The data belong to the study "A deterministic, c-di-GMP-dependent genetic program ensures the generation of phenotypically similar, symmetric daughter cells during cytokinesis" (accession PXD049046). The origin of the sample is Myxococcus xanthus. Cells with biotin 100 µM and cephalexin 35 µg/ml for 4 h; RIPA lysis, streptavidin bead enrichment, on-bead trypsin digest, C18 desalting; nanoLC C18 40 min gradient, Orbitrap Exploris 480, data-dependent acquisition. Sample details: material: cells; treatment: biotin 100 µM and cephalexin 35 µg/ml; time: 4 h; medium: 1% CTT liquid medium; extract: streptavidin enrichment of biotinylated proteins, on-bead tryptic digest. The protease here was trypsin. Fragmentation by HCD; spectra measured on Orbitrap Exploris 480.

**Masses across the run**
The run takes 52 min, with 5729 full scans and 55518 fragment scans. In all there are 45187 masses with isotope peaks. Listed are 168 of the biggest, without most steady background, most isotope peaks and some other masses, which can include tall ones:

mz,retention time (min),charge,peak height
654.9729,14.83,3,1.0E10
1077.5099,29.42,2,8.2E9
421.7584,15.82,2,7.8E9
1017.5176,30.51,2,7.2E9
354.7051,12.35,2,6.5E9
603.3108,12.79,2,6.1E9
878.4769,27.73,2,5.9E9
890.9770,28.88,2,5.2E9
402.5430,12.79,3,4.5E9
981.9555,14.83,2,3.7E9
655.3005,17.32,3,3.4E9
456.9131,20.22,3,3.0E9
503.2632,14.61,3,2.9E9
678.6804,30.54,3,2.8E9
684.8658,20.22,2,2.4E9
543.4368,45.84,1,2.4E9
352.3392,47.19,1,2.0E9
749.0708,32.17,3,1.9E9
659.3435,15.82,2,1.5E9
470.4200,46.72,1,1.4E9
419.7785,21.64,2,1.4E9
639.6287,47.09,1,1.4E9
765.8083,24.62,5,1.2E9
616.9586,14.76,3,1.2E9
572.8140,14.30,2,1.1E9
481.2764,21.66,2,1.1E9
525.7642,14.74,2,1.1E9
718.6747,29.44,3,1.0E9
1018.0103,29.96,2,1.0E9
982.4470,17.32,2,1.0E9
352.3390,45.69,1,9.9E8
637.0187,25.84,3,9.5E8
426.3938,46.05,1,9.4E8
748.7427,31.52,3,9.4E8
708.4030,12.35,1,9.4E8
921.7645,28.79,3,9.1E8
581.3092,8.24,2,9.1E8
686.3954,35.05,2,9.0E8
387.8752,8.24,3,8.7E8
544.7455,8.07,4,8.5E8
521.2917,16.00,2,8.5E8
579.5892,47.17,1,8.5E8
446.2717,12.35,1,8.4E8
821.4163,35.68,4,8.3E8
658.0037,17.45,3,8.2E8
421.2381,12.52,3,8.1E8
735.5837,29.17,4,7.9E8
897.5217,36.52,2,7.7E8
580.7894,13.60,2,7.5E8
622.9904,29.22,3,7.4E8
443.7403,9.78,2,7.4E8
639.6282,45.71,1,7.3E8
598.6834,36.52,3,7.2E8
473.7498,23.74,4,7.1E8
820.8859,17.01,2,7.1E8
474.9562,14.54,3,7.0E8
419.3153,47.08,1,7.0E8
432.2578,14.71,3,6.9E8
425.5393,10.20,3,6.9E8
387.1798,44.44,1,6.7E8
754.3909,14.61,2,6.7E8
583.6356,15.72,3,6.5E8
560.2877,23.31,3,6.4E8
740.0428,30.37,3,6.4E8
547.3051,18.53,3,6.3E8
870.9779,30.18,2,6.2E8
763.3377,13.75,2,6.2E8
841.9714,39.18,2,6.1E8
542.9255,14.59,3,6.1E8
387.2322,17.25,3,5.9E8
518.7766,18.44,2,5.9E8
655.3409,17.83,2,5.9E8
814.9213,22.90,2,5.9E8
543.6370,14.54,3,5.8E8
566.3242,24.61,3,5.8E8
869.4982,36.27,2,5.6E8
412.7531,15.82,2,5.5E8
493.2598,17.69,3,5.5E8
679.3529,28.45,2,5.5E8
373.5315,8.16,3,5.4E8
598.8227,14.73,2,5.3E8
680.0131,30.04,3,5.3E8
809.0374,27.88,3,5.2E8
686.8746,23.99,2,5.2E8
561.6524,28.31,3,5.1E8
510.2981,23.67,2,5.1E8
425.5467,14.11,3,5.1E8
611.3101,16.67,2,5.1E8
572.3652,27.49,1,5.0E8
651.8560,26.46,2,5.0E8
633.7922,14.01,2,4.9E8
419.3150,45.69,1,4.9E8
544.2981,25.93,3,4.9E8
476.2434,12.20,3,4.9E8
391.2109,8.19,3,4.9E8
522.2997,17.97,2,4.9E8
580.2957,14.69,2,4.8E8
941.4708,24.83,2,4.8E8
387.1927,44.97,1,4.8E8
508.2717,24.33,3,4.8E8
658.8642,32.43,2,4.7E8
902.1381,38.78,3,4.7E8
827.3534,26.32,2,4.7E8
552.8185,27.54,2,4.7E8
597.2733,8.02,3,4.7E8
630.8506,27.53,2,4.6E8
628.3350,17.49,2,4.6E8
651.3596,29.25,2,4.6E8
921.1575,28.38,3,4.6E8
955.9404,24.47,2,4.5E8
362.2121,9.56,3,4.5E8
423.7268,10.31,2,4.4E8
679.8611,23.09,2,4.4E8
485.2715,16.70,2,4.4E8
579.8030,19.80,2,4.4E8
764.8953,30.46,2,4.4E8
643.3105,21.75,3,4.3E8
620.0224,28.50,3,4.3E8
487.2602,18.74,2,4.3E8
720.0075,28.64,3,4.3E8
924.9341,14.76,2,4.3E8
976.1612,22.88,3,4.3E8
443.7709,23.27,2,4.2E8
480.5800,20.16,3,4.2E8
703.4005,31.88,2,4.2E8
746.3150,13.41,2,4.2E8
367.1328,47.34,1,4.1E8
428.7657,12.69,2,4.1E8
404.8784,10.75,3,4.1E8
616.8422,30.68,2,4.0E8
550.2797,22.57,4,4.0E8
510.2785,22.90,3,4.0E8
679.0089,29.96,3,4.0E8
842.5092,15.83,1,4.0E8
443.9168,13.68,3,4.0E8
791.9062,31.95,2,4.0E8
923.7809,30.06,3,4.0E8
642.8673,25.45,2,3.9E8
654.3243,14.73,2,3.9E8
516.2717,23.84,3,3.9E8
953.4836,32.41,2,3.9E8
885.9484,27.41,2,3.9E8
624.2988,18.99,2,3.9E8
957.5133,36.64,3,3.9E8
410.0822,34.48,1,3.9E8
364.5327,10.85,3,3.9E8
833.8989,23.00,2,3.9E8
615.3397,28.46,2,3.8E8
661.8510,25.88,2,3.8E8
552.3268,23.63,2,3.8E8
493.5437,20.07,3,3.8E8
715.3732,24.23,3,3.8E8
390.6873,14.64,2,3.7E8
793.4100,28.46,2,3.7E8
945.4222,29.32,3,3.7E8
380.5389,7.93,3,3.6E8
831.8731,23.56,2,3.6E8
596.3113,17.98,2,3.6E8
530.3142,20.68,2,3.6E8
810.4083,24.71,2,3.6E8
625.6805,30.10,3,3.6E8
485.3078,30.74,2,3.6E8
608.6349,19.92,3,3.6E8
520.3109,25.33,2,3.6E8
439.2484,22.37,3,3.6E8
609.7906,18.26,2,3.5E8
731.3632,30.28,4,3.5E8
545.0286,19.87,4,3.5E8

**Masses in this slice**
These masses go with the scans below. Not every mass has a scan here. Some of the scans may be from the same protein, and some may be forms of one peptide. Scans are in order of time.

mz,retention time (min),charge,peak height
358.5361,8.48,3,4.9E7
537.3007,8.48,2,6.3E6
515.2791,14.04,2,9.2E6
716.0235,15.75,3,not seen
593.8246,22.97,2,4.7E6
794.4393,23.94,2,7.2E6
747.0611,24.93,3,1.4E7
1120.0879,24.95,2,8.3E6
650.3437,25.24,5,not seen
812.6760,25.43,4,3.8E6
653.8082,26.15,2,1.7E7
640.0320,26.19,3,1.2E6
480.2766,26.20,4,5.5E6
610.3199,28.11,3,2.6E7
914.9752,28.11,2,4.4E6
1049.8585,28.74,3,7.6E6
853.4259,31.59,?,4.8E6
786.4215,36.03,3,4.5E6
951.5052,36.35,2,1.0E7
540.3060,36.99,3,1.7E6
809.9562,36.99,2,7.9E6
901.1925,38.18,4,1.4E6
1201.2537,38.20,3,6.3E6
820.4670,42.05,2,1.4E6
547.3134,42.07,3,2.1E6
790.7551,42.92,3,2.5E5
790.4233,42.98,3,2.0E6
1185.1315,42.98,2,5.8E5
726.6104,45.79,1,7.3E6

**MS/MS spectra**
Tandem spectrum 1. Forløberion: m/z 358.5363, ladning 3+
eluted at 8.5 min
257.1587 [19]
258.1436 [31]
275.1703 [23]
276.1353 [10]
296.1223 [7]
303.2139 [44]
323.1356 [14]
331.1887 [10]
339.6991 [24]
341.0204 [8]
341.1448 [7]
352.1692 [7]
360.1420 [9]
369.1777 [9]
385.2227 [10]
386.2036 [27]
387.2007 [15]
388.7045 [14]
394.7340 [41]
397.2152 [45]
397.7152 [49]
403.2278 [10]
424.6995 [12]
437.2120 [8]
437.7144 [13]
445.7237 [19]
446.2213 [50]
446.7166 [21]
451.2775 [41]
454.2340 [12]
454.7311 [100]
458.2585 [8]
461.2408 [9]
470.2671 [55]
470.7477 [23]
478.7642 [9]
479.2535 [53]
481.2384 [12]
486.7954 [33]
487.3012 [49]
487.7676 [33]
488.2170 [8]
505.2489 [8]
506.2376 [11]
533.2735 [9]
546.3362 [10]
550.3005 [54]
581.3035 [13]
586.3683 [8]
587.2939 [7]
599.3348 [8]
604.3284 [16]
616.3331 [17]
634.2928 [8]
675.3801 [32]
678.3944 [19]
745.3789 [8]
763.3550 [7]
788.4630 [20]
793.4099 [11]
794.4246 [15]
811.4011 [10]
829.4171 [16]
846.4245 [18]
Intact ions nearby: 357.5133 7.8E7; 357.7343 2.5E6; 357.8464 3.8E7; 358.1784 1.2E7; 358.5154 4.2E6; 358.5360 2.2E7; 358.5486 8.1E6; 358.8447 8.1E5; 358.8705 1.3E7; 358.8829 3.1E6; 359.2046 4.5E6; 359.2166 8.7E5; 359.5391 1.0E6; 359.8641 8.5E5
Likeliest peptide: VKTEEQLAR
Confidence in the match: very high
Identified fragments: 458.26 is b4, 470.27 is y4-NH3, 478.76 is y8-H2O^2, 479.25 is y8-NH3^2, 487.30 is y4, 487.77 is y8^2, 587.29 is b5, 616.33 is y5, 745.38 is y6, 811.40 is b7-NH3, 829.42 is y7-NH3, 846.42 is y7

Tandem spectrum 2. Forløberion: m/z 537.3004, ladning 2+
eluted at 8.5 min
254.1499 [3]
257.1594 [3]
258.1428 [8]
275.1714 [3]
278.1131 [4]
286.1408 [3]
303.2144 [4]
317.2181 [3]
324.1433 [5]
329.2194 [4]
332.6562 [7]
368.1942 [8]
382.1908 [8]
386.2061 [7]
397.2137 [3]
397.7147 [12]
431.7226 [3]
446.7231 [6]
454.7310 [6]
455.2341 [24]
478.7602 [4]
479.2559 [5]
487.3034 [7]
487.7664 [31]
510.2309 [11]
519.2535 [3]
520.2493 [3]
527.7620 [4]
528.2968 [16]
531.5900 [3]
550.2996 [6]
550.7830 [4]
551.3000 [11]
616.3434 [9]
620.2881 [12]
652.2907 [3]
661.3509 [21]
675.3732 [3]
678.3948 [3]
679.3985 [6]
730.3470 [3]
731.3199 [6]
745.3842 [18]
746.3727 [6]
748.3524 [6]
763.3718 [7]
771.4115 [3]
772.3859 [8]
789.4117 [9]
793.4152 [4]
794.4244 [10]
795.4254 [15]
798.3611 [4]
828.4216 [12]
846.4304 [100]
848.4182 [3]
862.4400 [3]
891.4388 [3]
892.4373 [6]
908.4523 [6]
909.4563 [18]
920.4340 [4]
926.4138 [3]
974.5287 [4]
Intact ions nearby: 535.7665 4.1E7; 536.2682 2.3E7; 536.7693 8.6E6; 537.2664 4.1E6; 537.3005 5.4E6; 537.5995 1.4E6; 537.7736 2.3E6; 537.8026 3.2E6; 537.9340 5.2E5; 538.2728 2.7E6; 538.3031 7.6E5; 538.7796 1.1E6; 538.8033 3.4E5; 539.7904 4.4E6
Same neutral mass as scan 1, at another charge and at about the same time. Shared peaks include that scan's y4, y5, y6, y7 and y8^2.
Likeliest peptide: VKTEEQLAR
Confidence in the match: very high
Identified fragments: 329.22 is b3, 478.76 is y8-H2O^2, 479.26 is y8-NH3^2, 487.30 is y4, 487.77 is y8^2, 528.30 is precursor-H2O^2, 616.34 is y5, 745.38 is y6, 828.42 is y7-H2O, 846.43 is y7, 974.53 is y8
Likely also present: KDEHPGVVQGEADTK [z=3] - 510.23 is b4, 620.29 is y6, 748.35 is y7, 763.37 is b7, 862.44 is b8

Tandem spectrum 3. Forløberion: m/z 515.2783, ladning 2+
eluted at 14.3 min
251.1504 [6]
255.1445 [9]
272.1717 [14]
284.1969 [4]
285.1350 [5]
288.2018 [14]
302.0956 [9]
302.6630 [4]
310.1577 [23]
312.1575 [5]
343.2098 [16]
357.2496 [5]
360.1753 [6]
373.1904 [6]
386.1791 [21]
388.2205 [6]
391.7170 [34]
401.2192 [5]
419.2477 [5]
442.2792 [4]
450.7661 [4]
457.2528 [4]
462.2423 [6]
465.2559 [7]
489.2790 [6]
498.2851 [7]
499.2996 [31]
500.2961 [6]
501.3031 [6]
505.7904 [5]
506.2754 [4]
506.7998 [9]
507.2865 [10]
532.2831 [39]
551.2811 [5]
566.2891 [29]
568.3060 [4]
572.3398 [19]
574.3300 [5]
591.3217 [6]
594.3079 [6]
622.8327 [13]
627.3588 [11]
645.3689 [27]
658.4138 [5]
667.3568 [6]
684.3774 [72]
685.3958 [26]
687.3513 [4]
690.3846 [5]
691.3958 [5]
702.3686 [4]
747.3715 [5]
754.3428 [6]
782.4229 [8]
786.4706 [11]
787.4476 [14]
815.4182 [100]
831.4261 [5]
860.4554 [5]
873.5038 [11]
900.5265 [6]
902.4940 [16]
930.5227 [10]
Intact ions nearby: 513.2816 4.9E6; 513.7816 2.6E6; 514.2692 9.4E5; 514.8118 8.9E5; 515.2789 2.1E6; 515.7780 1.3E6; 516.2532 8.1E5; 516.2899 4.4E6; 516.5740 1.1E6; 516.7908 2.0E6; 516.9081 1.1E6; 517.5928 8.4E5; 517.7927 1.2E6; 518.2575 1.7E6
Likeliest peptide: TLMGQGVAPR
Confidence in the match: very high
Identified fragments: 255.14 is y2-NH3, 272.17 is y2, 343.21 is y3, 442.28 is y4, 499.30 is y5, 506.28 is precursor-H2O^2, 627.36 is y6, 667.36 is y7-NH3, 684.38 is y7, 687.35 is b7, 815.42 is y8

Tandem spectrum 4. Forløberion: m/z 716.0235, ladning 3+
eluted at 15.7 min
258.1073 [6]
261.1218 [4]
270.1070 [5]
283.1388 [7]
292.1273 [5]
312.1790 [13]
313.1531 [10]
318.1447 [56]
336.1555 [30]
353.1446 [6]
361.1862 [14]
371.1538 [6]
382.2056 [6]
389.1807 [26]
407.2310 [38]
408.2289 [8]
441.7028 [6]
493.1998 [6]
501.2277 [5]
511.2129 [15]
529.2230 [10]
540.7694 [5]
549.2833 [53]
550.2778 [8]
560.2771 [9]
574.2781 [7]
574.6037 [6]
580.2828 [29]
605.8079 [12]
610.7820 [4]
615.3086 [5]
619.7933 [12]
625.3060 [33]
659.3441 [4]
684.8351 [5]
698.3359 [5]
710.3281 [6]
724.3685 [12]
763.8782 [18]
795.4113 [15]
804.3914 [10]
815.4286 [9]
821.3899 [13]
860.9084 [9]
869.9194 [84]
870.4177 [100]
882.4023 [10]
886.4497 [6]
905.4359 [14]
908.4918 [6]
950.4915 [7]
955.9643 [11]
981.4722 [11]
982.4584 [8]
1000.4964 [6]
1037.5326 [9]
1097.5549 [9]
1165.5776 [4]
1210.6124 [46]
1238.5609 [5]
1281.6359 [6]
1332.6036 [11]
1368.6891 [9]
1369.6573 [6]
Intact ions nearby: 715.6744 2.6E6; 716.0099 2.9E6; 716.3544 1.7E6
Likeliest peptide: TAHGQGTGTAVQELAVPTDHR
Confidence in the match: high
Identified fragments: 312.18 is y2, 313.15 is y5^2, 318.14 is b7-H2O^2, 441.70 is b10^2, 610.78 is b13-H2O^2, 619.79 is b13^2, 625.31 is y5, 659.34 is y12-H2O^2, 710.33 is b8, 724.37 is y6, 795.41 is y7, 882.40 is b10, 908.49 is y8, 981.47 is b11, 1037.53 is y9, 1165.58 is y10, 1238.56 is b13
Likely also present: AYTAPDGTSAPYSDKNVPYK [z=3] - 336.16 is b3, 950.49 is y8, 1210.61 is y10, 1281.64 is y11

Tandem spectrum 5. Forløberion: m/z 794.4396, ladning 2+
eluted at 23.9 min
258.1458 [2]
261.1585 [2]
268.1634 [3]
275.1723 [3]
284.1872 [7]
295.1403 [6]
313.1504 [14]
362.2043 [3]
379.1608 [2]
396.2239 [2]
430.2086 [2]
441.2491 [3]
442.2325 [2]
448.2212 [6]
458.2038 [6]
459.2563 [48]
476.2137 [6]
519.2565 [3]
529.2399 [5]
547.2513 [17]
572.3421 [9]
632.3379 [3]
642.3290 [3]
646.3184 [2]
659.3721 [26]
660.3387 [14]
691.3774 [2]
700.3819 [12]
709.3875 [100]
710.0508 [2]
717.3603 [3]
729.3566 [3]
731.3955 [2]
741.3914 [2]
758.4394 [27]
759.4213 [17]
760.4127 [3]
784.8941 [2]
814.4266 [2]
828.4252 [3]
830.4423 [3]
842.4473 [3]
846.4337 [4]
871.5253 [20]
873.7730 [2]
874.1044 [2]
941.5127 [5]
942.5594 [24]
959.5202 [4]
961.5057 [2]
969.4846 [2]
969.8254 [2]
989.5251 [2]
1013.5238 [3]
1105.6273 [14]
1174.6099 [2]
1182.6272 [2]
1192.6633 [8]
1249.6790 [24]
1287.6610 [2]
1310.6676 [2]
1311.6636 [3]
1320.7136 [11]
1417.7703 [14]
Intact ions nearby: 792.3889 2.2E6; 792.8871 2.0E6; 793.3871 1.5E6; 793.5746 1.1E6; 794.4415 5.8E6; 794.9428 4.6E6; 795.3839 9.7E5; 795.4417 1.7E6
Likeliest peptide: AVPAGSYAIVSLPSQK
Confidence in the match: very high
Identified fragments: 258.15 is y2-NH3, 268.16 is b3, 275.17 is y2, 295.14 is PSQ-H2O internal, 313.15 is PSQ internal, 362.20 is y3, 379.16 is AGSY internal, 396.22 is b5, 441.25 is y4-H2O, 442.23 is y4-NH3, 459.26 is y4, 476.21 is PAGSY internal, 547.25 is PAGSYA internal, 572.34 is y5, 646.32 is b7, 659.37 is y6, 700.38 is y14-H2O^2, 709.39 is y14^2, 717.36 is b8, 758.44 is y7, 830.44 is b9, 871.53 is y8, 942.56 is y9, 1105.63 is y10, 1192.66 is y11, 1249.68 is y12, 1320.71 is y13, 1417.77 is y14

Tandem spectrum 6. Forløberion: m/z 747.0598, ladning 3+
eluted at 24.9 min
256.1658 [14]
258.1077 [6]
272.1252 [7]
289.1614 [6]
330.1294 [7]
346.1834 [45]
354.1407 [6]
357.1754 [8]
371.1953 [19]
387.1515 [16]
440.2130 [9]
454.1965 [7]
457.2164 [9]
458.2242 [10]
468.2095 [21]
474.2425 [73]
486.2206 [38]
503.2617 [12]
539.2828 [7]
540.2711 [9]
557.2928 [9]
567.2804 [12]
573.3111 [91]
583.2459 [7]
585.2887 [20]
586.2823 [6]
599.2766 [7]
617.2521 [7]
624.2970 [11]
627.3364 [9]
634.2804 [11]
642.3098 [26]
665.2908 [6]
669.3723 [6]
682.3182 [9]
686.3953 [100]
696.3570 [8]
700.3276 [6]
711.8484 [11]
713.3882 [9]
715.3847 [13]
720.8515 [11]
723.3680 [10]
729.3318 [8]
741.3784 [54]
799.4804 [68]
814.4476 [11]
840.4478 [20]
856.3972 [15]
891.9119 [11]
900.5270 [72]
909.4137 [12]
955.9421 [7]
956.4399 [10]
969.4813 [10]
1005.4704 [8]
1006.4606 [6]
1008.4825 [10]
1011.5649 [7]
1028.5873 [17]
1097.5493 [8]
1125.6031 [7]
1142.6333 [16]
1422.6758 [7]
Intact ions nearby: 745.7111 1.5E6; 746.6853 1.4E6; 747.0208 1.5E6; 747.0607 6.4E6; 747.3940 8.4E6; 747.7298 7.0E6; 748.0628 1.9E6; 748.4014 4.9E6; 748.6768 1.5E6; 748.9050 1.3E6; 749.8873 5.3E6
Likeliest peptide: VGVDDVGVVEQNQTLLVQGNR
Confidence in the match: very high
Identified fragments: 256.17 is b3, 258.11 is EQ internal, 272.13 is GVD internal, 289.16 is y2, 330.13 is VDD internal, 346.18 is y3, 357.18 is VEQ internal, 371.20 is b4, 387.15 is GVDD internal, 457.22 is y4-NH3, 458.22 is a5, 468.21 is b5-H2O, 474.24 is y4, 486.22 is b5, 557.29 is a6, 567.28 is b6-H2O, 573.31 is y5, 585.29 is b6, 624.30 is b7-H2O, 627.34 is y11-NH3^2, 642.31 is b7, 669.37 is y6-NH3, 686.40 is y6, 713.39 is a8, 723.37 is b8-H2O, 741.38 is b8, 799.48 is y7, 840.45 is b9, 900.53 is y8, 969.48 is b10, 1011.56 is y9-NH3, 1028.59 is y9, 1097.55 is b11, 1125.60 is y10-NH3, 1142.63 is y10, 1422.68 is b14-H2O

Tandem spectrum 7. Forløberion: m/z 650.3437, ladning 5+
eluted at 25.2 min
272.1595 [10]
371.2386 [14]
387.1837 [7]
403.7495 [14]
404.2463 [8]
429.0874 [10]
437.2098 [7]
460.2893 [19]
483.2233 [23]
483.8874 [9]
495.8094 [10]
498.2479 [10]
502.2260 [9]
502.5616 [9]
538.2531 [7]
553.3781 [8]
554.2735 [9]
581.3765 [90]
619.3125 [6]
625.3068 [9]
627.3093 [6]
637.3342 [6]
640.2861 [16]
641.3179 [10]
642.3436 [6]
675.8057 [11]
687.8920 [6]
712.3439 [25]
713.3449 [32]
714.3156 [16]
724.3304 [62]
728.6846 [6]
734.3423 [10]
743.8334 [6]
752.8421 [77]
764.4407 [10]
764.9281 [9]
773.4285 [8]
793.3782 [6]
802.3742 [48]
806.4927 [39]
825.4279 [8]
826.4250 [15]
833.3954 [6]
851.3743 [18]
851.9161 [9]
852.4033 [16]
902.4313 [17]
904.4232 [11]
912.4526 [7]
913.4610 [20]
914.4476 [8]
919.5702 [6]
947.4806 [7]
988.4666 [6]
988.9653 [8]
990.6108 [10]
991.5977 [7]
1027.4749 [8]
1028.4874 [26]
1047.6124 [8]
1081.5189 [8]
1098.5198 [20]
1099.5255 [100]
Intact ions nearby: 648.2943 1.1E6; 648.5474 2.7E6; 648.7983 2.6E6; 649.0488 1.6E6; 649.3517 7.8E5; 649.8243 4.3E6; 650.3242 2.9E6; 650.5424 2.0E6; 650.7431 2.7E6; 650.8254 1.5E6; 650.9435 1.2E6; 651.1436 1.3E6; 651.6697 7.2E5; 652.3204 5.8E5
Likeliest peptide: RLTPLPQLAGPQTATVVGPAGEEIHTDEHGR
Confidence in the match: very high
Identified fragments: 371.24 is b3, 403.75 is b7^2, 460.29 is b8^2, 483.22 is y13^3, 495.81 is b9^2, 498.25 is y4, 502.23 is y14^3, 502.56 is y14^3 isotope, 538.25 is y9-H2O^2, 553.38 is a5, 581.38 is b5, 640.29 is y11^2, 675.81 is y12^2, 714.32 is y6, 724.33 is y13^2, 743.83 is y14-H2O^2, 752.84 is y14^2, 764.44 is b15-H2O^2, 764.93 is b15-NH3^2, 773.43 is b15^2, 793.38 is y15-H2O^2, 802.37 is y15^2, 806.49 is b7, 851.37 is y7, 851.92 is y16^2, 902.43 is y17^2, 919.57 is b8, 988.47 is y19^2, 988.97 is y19^2 isotope, 990.61 is b9
Likely also present: TVADSLSATFMR [z=2] - 272.16 is b3, 387.18 is b4, 554.27 is y4, 712.34 is y6, 825.43 is y7, 1098.52 is y10

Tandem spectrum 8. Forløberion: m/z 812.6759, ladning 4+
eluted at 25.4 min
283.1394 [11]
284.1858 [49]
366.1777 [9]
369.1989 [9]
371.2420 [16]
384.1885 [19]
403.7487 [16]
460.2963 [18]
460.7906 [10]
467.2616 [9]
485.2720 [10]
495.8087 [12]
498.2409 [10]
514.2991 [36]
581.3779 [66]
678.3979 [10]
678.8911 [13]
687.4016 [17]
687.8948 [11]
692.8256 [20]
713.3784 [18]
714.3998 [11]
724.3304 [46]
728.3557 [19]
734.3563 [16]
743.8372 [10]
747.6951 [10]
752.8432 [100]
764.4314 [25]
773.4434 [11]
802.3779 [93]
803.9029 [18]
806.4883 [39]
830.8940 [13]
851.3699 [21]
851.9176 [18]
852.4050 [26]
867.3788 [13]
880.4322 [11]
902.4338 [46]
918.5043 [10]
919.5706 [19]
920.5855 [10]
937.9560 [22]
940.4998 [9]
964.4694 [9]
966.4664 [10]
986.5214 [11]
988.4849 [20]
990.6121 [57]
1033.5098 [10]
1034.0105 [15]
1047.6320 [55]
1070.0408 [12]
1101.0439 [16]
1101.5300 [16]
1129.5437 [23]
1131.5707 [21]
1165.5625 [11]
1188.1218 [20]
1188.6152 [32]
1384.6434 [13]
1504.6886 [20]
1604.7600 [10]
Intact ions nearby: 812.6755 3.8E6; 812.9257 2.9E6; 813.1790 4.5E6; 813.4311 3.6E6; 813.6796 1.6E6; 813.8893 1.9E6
The same neutral mass as scan 7, in a different charge state and at about the same time. Recurring here: scan 7's y4, y7, y13^2, y14^2, y15^2, y16^2, y17^2 and y19^2.
Likeliest peptide: RLTPLPQLAGPQTATVVGPAGEEIHTDEHGR
Confidence in the match: very high
Identified fragments: 283.14 is GPQ internal, 369.20 is y3, 371.24 is b3, 384.19 is GPQT internal, 403.75 is b7^2, 460.30 is b8^2, 467.26 is PQLAG internal, 495.81 is b9^2, 498.24 is y4, 581.38 is b5, 678.40 is b13-H2O^2, 678.89 is b13-NH3^2, 687.40 is b13^2, 714.40 is b14-NH3^2, 724.33 is y13^2, 734.36 is y21^3, 743.84 is y14-H2O^2, 752.84 is y14^2, 764.43 is b15-H2O^2, 773.44 is b15^2, 802.38 is y15^2, 806.49 is b7, 851.37 is y7, 851.92 is y16^2, 902.43 is y17^2, 919.57 is b8, 937.96 is y18^2, 964.47 is y8, 988.48 is y19^2, 990.61 is b9, 1047.63 is b10, 1101.04 is y21^2, 1129.54 is y22^2, 1504.69 is y14

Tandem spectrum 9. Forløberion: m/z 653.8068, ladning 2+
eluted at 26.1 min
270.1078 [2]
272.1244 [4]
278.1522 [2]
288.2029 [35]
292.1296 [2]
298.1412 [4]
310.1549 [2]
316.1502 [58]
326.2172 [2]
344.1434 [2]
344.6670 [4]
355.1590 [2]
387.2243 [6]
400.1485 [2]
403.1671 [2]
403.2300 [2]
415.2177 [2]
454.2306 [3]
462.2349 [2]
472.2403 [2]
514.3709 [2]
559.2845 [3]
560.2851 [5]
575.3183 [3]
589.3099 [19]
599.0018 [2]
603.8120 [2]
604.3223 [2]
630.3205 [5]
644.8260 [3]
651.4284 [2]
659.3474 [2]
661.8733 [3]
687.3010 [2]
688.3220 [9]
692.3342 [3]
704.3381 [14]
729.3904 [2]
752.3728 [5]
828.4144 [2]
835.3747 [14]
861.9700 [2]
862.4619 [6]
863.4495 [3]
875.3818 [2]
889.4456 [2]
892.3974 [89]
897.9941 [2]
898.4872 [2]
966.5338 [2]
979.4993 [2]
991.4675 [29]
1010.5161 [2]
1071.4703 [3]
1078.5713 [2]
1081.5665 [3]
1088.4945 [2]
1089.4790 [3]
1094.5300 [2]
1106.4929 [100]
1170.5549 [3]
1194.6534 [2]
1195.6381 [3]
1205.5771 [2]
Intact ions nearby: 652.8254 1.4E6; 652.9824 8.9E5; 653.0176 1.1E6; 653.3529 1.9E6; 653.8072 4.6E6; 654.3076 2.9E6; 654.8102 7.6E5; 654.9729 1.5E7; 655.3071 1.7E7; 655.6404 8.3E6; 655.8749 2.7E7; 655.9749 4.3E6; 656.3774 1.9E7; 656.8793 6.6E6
Likeliest peptide: TVDVGMDWDLR
Confidence in the match: very high
Identified fragments: 272.12 is DVG internal, 288.20 is y2, 298.14 is b3-H2O, 316.15 is b3, 387.22 is a4, 403.17 is DVGM internal, 403.23 is y3, 415.22 is b4, 454.23 is b5-H2O, 472.24 is b5, 589.31 is y4, 704.34 is y5, 835.37 is y6, 892.40 is y7, 991.47 is y8, 1106.49 is y9
Likely also present: YAGTEIKLDGEEHLILR [z=3] - 292.13 is b3, 514.37 is y4, 651.43 is y5, 966.53 is y8, 1081.57 is y9, 1194.65 is y10

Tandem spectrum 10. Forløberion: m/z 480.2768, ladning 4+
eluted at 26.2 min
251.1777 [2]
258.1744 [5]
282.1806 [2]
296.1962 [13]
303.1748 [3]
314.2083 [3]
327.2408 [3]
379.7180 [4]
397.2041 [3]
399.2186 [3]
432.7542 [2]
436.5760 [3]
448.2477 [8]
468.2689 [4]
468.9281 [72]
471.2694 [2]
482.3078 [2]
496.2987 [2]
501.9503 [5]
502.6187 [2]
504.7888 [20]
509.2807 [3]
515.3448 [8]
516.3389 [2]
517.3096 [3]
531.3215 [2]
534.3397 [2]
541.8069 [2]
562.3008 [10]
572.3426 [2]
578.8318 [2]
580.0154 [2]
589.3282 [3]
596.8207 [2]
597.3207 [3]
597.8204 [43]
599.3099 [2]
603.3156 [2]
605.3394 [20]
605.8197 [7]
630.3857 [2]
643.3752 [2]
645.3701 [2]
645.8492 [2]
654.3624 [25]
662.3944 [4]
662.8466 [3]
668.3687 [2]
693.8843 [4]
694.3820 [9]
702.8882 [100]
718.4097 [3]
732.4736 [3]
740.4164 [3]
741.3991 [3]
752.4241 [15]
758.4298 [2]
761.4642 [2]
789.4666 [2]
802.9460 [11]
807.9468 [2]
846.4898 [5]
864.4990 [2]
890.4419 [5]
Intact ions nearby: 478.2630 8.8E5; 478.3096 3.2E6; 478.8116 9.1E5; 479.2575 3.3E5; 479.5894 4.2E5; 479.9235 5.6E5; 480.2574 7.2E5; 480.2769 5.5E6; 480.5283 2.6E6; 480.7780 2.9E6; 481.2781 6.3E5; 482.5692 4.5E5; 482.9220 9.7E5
Likeliest peptide: TVITVPLADIHGADALRR
Confidence in the match: very high
Identified fragments: 258.17 is y4^2, 282.18 is PLA internal, 296.20 is b3-H2O, 314.21 is b3, 379.72 is y7^2, 436.58 is y12^3, 448.25 is y8^2, 468.93 is y13^3, 501.95 is y14^3, 504.79 is y9^2, 515.34 is y4, 562.30 is y10^2, 597.82 is y11^2, 645.85 is y12-NH3^2, 654.36 is y12^2, 693.88 is y13-H2O^2, 694.38 is y13-NH3^2, 702.89 is y13^2, 740.42 is y7-H2O, 741.40 is y7-NH3, 752.42 is y14^2, 758.43 is y7, 802.95 is y15^2

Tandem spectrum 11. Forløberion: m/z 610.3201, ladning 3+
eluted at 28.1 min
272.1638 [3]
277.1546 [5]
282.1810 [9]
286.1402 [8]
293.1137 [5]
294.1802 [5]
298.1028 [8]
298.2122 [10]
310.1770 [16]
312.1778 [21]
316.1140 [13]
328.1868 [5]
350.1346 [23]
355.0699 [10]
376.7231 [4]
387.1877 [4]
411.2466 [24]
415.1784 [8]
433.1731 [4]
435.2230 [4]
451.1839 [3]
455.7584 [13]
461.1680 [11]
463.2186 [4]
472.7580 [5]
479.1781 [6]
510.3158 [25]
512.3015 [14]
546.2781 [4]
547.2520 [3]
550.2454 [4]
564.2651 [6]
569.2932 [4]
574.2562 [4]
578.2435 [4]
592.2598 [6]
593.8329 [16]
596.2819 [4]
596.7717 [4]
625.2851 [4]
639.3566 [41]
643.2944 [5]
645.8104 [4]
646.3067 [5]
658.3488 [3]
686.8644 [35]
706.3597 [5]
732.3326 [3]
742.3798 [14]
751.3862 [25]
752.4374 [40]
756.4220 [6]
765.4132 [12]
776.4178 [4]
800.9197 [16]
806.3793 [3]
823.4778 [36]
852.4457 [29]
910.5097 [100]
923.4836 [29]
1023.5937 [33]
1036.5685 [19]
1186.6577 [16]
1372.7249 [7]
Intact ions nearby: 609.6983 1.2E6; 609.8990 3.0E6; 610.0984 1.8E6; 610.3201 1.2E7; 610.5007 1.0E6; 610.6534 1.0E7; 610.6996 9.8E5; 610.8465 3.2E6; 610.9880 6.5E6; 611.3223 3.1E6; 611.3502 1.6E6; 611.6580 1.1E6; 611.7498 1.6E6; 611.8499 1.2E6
Likeliest peptide: EVVEGEYLSALEVVHR
Confidence in the match: very high
Identified fragments: 277.15 is YL internal, 286.14 is VEG internal, 293.11 is EY internal, 298.10 is EGE-H2O internal, 310.18 is b3-H2O, 312.18 is y2, 316.11 is EGE internal, 328.19 is b3, 350.13 is GEY internal, 376.72 is y6^2, 411.25 is y3, 435.22 is YLSA internal, 455.76 is y8^2, 463.22 is GEYL internal, 479.18 is EGEY internal, 510.32 is y4, 512.30 is y9^2, 593.83 is y10^2, 625.29 is b6-H2O, 639.36 is y5, 643.29 is b6, 658.35 is y11^2, 686.86 is y12^2, 742.38 is y13-H2O^2, 751.39 is y13^2, 752.44 is y6, 800.92 is y14^2, 823.48 is y7, 910.51 is y8, 1023.59 is y9, 1186.66 is y10, 1372.72 is y12
Likely also present: ALLASGVSLDFK [z=2] - 294.18 is y2, 298.21 is b3, 765.41 is y7, 852.45 is y8, 923.48 is y9, 1036.57 is y10

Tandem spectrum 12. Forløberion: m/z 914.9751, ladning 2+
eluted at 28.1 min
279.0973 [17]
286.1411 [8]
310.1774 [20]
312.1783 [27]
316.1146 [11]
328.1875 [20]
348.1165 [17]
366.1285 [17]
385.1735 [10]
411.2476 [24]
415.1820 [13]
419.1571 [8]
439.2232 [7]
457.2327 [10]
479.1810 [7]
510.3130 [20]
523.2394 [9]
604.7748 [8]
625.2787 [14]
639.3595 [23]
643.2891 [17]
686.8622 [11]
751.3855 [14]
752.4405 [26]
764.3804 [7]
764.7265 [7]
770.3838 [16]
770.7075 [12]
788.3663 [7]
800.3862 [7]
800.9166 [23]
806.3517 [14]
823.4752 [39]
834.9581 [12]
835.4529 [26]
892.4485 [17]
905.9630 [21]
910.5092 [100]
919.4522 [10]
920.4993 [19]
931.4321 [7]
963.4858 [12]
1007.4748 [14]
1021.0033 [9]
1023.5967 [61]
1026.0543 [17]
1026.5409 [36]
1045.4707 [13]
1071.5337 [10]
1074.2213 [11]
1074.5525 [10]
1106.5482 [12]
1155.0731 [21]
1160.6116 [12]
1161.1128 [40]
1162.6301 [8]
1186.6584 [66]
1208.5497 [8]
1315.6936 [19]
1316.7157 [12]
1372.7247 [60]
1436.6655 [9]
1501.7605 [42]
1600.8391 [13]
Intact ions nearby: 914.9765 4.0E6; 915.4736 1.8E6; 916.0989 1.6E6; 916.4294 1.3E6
The same neutral mass as scan 11, at another charge and at about the same time. Shared peaks include that scan's y7, y8, y9, y10, y12, y12^2, y13^2 and y14^2.
Likeliest peptide: EVVEGEYLSALEVVHR
Confidence in the match: very high
Identified fragments: 286.14 is VEG internal, 310.18 is b3-H2O, 312.18 is y2, 316.11 is EGE internal, 328.19 is b3, 411.25 is y3, 415.18 is VEGE internal, 439.22 is b4-H2O, 457.23 is b4, 510.31 is y4, 625.28 is b6-H2O, 639.36 is y5, 643.29 is b6, 686.86 is y12^2, 751.39 is y13^2, 752.44 is y6, 800.92 is y14^2, 806.35 is b7, 823.48 is y7, 905.96 is precursor-H2O^2, 910.51 is y8, 919.45 is b8, 1023.60 is y9, 1186.66 is y10, 1315.69 is y11, 1372.72 is y12, 1501.76 is y13, 1600.84 is y14

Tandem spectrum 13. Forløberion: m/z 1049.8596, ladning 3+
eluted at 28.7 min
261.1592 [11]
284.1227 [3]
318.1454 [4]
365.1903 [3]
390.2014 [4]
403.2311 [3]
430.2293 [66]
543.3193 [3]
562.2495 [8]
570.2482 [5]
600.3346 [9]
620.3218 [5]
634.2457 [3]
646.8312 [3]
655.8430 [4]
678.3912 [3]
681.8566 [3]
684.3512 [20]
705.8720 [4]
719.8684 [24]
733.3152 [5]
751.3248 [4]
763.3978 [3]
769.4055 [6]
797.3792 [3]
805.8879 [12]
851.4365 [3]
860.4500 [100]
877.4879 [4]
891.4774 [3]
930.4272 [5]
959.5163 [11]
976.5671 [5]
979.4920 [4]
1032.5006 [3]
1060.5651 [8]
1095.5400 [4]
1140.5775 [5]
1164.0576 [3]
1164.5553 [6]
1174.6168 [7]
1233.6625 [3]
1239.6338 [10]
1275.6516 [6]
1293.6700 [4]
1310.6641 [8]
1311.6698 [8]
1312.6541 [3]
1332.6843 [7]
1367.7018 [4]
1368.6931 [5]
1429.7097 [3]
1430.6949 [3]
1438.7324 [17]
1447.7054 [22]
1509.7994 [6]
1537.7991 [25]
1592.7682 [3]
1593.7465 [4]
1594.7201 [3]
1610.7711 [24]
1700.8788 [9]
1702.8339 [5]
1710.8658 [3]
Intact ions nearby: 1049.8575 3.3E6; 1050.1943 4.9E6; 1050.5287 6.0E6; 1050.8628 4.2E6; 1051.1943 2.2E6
Likeliest peptide: FLEGDPDRPLVAGAVYN(+0.98)GTNTVPYGLPGEK
Confidence in the match: very high
Identified fragments: 261.16 is b2, 284.12 is PGE internal, 318.15 is PYG internal, 390.20 is b3, 430.23 is y4, 543.32 is y5, 562.25 is b5, 600.33 is y6, 620.32 is b11^2, 646.83 is b12-H2O^2, 655.84 is b12^2, 678.39 is PDRPLV internal, 684.35 is b13^2, 719.87 is b14^2, 763.40 is y7, 769.41 is b15^2, 797.38 is y15-NH3^2, 805.89 is y15^2, 860.45 is y8, 930.43 is b8, 959.52 is y9, 1060.57 is y10, 1140.58 is b10, 1174.62 is y11, 1239.63 is b11, 1275.65 is y12, 1293.67 is y25^2, 1310.66 is b12, 1311.67 is b12 isotope, 1332.68 is y13, 1367.70 is b13, 1429.71 is y14-H2O, 1438.73 is b14, 1447.71 is y14, 1509.80 is a15, 1537.80 is b15, 1592.77 is y15-H2O, 1593.75 is y15-NH3, 1610.77 is y15, 1700.88 is b16

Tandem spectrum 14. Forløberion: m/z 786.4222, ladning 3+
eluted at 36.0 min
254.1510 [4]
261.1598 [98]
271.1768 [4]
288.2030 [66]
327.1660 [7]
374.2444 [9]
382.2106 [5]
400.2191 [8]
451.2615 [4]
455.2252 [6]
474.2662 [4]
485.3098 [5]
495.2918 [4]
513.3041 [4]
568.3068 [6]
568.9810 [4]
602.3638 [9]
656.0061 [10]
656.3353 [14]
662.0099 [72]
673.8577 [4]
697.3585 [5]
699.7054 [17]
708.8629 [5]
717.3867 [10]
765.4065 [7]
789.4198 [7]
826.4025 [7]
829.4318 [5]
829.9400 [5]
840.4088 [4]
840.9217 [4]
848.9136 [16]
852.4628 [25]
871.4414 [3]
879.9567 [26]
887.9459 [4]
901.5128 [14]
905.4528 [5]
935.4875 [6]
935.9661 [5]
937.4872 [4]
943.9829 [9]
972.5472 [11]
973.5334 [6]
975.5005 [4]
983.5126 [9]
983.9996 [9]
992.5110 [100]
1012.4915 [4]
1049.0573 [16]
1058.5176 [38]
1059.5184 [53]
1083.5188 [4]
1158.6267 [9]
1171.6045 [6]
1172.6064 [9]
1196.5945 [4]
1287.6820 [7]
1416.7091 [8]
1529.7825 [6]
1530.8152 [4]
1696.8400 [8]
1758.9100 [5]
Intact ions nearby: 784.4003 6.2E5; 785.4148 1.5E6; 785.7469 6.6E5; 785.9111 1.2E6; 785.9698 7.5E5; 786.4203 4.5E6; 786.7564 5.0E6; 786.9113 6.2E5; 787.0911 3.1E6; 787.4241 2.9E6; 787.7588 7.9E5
Likeliest peptide: LFLPQTQLEEWALADKADLR
Confidence in the match: very high
Identified fragments: 261.16 is b2, 271.18 is y2-NH3, 288.20 is y2, 327.17 is PQT internal, 374.24 is b3, 451.26 is y8^2, 455.23 is PQTQ internal, 474.27 is y4, 568.31 is PQTQL internal, 602.36 is y5, 662.01 is y17^3, 699.71 is y18^3, 708.86 is y12^2, 717.39 is y6, 765.41 is y13^2, 829.43 is y14^2, 829.94 is y14^2 isotope, 871.44 is y15-NH3^2, 879.96 is y15^2, 901.51 is y8, 943.98 is y16^2, 972.55 is y9, 983.51 is y17-H2O^2, 984.00 is y17-NH3^2, 992.51 is y17^2, 1049.06 is y18^2, 1158.63 is y10, 1287.68 is y11, 1416.71 is y12, 1529.78 is y13, 1758.91 is y15
Likely also present: LGTQLPYMFIMTR [z=2] - 400.22 is b4, 513.30 is b5, 1058.52 is y8, 1171.60 is y9

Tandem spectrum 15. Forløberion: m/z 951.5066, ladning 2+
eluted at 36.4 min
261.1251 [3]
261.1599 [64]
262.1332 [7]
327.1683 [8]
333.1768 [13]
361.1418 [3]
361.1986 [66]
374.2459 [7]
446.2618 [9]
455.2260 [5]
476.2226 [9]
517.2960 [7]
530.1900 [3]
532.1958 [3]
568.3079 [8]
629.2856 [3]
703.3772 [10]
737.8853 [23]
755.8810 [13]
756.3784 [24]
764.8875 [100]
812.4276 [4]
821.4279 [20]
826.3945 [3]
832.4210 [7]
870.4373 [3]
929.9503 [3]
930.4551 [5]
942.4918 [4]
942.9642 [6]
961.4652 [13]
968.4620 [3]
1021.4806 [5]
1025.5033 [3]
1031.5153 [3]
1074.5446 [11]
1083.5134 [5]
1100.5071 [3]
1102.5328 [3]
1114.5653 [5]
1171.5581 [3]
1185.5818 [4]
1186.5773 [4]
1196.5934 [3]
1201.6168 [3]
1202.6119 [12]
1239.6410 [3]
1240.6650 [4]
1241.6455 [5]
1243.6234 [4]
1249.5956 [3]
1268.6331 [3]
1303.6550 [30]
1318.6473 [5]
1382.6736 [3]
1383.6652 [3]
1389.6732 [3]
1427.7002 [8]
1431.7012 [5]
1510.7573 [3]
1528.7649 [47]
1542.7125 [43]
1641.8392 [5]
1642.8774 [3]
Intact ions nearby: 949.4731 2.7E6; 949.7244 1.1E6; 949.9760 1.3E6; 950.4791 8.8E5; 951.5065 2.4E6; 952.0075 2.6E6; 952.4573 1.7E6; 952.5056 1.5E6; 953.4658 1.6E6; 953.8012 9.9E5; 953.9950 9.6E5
Relative to scan 14, this peptide measures about 455.25 Da lighter. Shared peaks include that scan's b2 and b3. Moved by the same mass: that scan's y8 to 446.26 (y4 here), y9 to 517.30 (y5 here), y10 to 703.38 (y6 here), y11 to 832.42 (y7 here), y12 to 961.47 (y8 here).
Likeliest peptide: LFLPQTQLEEWALADK
Confidence in the match: very high
Identified fragments: 261.16 is b2, 327.17 is PQT internal, 333.18 is y3, 374.25 is b3, 446.26 is y4, 455.23 is PQTQ internal, 517.30 is y5, 568.31 is PQTQL internal, 703.38 is y6, 755.88 is y13-H2O^2, 756.38 is y13-NH3^2, 764.89 is y13^2, 812.43 is y14-H2O^2, 821.43 is y14^2, 832.42 is y7, 942.49 is precursor-H2O^2, 961.47 is y8, 1074.54 is y9, 1185.58 is y10-NH3, 1186.58 is y10-NH3 isotope, 1202.61 is y10, 1303.66 is y11, 1431.70 is y12, 1510.76 is y13-H2O, 1528.76 is y13, 1641.84 is y14

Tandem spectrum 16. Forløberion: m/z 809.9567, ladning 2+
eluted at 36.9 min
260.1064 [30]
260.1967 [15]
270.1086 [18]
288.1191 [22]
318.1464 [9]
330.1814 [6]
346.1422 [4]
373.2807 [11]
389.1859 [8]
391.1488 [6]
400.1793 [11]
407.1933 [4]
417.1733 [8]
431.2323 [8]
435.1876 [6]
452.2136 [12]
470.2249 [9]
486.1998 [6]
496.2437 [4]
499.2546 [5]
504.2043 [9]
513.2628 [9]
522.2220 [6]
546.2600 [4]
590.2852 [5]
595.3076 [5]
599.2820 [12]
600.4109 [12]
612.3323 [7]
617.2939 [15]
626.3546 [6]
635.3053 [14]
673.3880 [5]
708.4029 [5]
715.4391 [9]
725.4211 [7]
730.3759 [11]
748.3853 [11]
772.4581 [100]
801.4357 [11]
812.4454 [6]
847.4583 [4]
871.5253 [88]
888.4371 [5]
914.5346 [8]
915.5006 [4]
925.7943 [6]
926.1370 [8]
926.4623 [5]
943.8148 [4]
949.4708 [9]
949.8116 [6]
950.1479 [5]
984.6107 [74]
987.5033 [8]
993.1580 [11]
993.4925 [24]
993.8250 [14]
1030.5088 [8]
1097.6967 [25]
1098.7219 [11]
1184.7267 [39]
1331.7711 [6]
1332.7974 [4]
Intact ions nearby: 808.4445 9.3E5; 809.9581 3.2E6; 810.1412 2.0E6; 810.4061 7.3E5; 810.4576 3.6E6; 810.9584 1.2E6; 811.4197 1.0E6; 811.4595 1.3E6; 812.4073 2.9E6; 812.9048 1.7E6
Likeliest peptide: ADTFSLLVGDNLILK
Confidence in the match: very high
Identified fragments: 260.20 is y2, 270.11 is b3-H2O, 288.12 is b3, 373.28 is y3, 407.19 is a4, 417.17 is b4-H2O, 435.19 is b4, 504.20 is b5-H2O, 522.22 is b5, 600.41 is y5, 617.29 is b6-H2O, 635.31 is b6, 715.44 is y6, 730.38 is b7-H2O, 748.39 is b7, 772.46 is y7, 801.44 is precursor-NH3^2, 847.46 is b8, 871.53 is y8, 984.61 is y9, 1097.70 is y10, 1184.73 is y11

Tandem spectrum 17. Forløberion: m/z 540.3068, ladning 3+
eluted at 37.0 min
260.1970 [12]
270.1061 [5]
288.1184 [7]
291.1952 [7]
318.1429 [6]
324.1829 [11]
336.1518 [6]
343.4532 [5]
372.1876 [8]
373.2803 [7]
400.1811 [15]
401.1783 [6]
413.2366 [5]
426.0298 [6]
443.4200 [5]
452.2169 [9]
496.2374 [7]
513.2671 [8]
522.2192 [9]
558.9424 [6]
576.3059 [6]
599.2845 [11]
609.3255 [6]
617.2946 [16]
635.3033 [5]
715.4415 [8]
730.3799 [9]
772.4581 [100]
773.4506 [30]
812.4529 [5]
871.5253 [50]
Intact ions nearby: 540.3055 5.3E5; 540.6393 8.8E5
Same neutral mass as scan 16, at another charge and at about the same time. The peaks in common include scan 16's b3, b5, b6, y2, y3, y6, y7 and y8.
Likeliest peptide: ADTFSLLVGDNLILK
Confidence in the match: very high
Identified fragments: 260.20 is y2, 270.11 is b3-H2O, 288.12 is b3, 373.28 is y3, 400.18 is GDNL internal, 522.22 is b5, 617.29 is b6-H2O, 635.30 is b6, 715.44 is y6, 730.38 is b7-H2O, 772.46 is y7, 871.53 is y8

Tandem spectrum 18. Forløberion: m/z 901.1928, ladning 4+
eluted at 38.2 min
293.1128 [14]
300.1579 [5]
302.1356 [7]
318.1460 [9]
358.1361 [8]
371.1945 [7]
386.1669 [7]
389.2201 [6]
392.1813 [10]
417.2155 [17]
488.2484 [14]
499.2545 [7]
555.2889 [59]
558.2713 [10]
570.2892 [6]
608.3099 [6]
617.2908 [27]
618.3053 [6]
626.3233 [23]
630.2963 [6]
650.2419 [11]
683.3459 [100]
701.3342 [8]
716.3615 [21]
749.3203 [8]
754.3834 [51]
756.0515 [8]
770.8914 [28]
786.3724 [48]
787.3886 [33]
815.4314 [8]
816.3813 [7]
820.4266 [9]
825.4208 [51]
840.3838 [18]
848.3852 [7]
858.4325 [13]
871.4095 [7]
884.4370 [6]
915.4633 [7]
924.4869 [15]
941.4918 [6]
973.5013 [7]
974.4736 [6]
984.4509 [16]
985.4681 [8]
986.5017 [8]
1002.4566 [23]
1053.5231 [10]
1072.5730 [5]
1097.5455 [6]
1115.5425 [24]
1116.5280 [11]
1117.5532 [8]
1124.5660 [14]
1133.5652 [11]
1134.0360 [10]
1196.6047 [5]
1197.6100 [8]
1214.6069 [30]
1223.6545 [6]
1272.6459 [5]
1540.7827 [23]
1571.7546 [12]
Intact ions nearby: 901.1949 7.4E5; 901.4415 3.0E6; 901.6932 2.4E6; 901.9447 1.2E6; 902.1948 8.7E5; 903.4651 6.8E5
Likeliest peptide: LGAEQMADSVLVGDNAYEVVPGYVAEVAAGAPRPEG
Confidence in the match: very high
Identified fragments: 293.11 is YE internal, 300.16 is VAE internal, 302.14 is y3, 318.15 is PGY internal, 358.14 is GDNA internal, 371.19 is b4, 386.17 is GAEQ internal, 392.18 is YEV internal, 417.22 is VPGY internal, 488.25 is PGYVA internal, 499.25 is b5, 555.29 is y5, 608.31 is y6-H2O, 617.29 is PGYVAE internal, 626.32 is y6, 630.30 is b6, 683.35 is y7, 701.33 is b7, 754.38 is y8, 770.89 is y16^2, 820.43 is y17^2, 825.42 is y9, 924.49 is y10, 984.45 is b10-H2O, 1002.46 is b10, 1053.52 is y11, 1097.55 is b11-H2O, 1115.54 is b11, 1124.57 is y12, 1196.60 is b12-H2O, 1214.61 is b12, 1223.65 is y13, 1540.78 is y16, 1571.75 is b16

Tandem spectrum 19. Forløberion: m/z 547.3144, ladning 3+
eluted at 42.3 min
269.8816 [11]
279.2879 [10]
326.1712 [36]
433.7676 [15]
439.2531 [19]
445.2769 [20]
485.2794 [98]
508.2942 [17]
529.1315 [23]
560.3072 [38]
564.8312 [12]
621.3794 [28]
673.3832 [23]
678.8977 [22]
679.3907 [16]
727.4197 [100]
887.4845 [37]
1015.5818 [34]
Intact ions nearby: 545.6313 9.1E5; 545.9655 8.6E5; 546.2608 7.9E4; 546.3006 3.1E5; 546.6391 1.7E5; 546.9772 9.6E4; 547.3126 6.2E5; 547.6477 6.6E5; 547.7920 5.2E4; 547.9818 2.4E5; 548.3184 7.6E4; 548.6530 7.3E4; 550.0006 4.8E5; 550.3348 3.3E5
Likeliest peptide: SVPDILKDVLDAAGVK
Confidence in the match: very high
Identified fragments: 326.17 is PDI internal, 439.25 is PDIL internal, 445.28 is y5, 485.28 is y14^3, 508.29 is y10^2, 560.31 is y6, 564.83 is y11^2, 621.38 is y12^2, 673.38 is y7, 678.90 is y13^2, 727.42 is y14^2, 887.48 is y9, 1015.58 is y10

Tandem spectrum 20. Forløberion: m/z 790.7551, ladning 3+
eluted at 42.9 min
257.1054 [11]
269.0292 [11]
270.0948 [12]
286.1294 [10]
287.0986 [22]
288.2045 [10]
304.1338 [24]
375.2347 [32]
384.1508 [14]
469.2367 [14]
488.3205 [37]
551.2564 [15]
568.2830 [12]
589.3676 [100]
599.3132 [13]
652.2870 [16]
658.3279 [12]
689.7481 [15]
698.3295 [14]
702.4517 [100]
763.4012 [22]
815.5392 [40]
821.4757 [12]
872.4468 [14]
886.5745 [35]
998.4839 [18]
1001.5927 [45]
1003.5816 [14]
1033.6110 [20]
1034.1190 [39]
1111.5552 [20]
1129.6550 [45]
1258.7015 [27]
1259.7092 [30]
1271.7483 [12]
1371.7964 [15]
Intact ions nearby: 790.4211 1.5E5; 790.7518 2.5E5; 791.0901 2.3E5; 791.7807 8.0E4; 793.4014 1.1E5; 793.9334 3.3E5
Likeliest peptide: DGNPIATSELLEQDALLTLSIR with an M+1 precursor
Confidence in the match: high
Identified fragments: 287.10 is b3, 288.20 is y2, 375.23 is y3, 384.15 is b4, 488.32 is y4, 551.26 is b6-NH3, 568.28 is b6, 589.37 is y5, 652.29 is b7-NH3, 702.45 is y6, 815.54 is y7, 886.57 is y8, 998.48 is b10, 1001.59 is y9, 1111.56 is b11, 1129.66 is y10, 1258.70 is y11, 1259.71 is y11 isotope, 1371.80 is y12

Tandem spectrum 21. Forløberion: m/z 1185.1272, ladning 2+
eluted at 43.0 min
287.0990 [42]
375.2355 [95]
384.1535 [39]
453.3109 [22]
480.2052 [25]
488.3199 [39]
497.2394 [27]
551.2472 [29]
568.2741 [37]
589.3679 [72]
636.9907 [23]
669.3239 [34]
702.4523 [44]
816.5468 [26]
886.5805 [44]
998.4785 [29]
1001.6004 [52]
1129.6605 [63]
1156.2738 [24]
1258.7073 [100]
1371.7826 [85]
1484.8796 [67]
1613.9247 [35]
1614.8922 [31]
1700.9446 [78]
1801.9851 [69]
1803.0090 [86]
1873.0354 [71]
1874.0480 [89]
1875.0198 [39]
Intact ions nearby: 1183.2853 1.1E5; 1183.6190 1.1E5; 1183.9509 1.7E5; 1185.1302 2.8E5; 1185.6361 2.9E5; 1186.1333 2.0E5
Likeliest peptide: DGNPIATSELLEQDALLTLSIR
Confidence in the match: very high
Identified fragments: 287.10 is b3, 375.24 is y3, 384.15 is b4, 480.21 is b5-NH3, 488.32 is y4, 497.24 is b5, 551.25 is b6-NH3, 568.27 is b6, 589.37 is y5, 669.32 is b7, 702.45 is y6, 886.58 is y8, 998.48 is b10, 1001.60 is y9, 1129.66 is y10, 1258.71 is y11, 1371.78 is y12, 1484.88 is y13, 1613.92 is y14, 1700.94 is y15, 1801.99 is y16, 1873.04 is y17, 1874.05 is y17 isotope

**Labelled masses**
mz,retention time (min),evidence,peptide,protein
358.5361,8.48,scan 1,VKTEEQLAR,Uncharacterized protein (A0AAE6FYV6)
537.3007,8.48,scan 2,VKTEEQLAR,Uncharacterized protein (A0AAE6FYV6)
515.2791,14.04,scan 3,TLMGQGVAPR,Rhs element Vgr family protein (Q1D0W1)
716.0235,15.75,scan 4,TAHGQGTGTAVQELAVPTDHR,Aspartokinase (A0AAE6G2N1)
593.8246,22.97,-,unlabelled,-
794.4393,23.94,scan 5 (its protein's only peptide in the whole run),AVPAGSYAIVSLPSQK,DUF2911 domain-containing protein (A0AAE6G526) (rests on one peptide)
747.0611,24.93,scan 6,VGVDDVGVVEQNQTLLVQGNR,Rhs element Vgr family protein (Q1D0W1)
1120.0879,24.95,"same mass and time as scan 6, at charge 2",VGVDDVGVVEQNQTLLVQGNR,Rhs element Vgr family protein (Q1D0W1)
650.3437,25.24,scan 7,RLTPLPQLAGPQTATVVGPAGEEIHTDEHGR,Rhs element Vgr family protein (Q1D0W1)
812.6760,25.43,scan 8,RLTPLPQLAGPQTATVVGPAGEEIHTDEHGR,Rhs element Vgr family protein (Q1D0W1)
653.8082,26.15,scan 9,TVDVGMDWDLR,Rhs element Vgr family protein (Q1D0W1)
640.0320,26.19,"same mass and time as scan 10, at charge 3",TVITVPLADIHGADALRR,Aspartokinase (A0AAE6G2N1)
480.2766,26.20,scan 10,TVITVPLADIHGADALRR,Aspartokinase (A0AAE6G2N1)
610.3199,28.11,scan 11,EVVEGEYLSALEVVHR,Rhs element Vgr family protein (Q1D0W1)
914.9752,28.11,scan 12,EVVEGEYLSALEVVHR,Rhs element Vgr family protein (Q1D0W1)
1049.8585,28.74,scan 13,FLEGDPDRPLVAGAVYN(+0.98)GTNTVPYGLPGEK,Rhs element Vgr family protein (Q1D0W1)
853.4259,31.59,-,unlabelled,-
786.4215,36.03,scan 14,LFLPQTQLEEWALADKADLR,Uncharacterized protein (A0AAE6FYV6)
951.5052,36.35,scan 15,LFLPQTQLEEWALADK,Uncharacterized protein (A0AAE6FYV6)
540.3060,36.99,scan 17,ADTFSLLVGDNLILK,Rhs element Vgr family protein (Q1D0W1)
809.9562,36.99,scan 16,ADTFSLLVGDNLILK,Rhs element Vgr family protein (Q1D0W1)
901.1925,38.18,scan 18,LGAEQMADSVLVGDNAYEVVPGYVAEVAAGAPRPEG,Uncharacterized protein (A0AAE6FYV6)
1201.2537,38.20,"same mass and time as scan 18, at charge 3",LGAEQMADSVLVGDNAYEVVPGYVAEVAAGAPRPEG,Uncharacterized protein (A0AAE6FYV6)
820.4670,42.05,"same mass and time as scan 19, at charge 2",SVPDILKDVLDAAGVK,Rhs element Vgr family protein (Q1D0W1)
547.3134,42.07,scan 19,SVPDILKDVLDAAGVK,Rhs element Vgr family protein (Q1D0W1)
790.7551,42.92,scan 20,DGNPIATSELLEQDALLTLSIR with an M+1 precursor,Rhs element Vgr family protein (Q1D0W1)
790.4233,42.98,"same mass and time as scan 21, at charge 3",DGNPIATSELLEQDALLTLSIR,Rhs element Vgr family protein (Q1D0W1)
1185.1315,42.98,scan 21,DGNPIATSELLEQDALLTLSIR,Rhs element Vgr family protein (Q1D0W1)
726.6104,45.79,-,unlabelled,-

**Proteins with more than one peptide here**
- Scans 1, 2, 14, 15 and 18: 4 peptides of Uncharacterized protein (BHS09_12770, A0AAE6FYV6). These scans cover residues 31-50 and 88-132 of its 153 residues.
- Scans 3, 6, 7, 8, 9, 11, 12, 13, 16, 17, 19, 20 and 21: 9 peptides of Rhs element Vgr family protein (MXAN_5573, Q1D0W1). These scans cover residues 47-68, 118-133, 208-223, 288-297, 360-390, 438-467, 541-561, 650-660 and 700-714 of its 833 residues.
- Scans 4 and 10: 2 peptides of Aspartokinase (BHS09_24445, A0AAE6G2N1). These scans cover residues 230-250 and 300-317 of its 397 residues.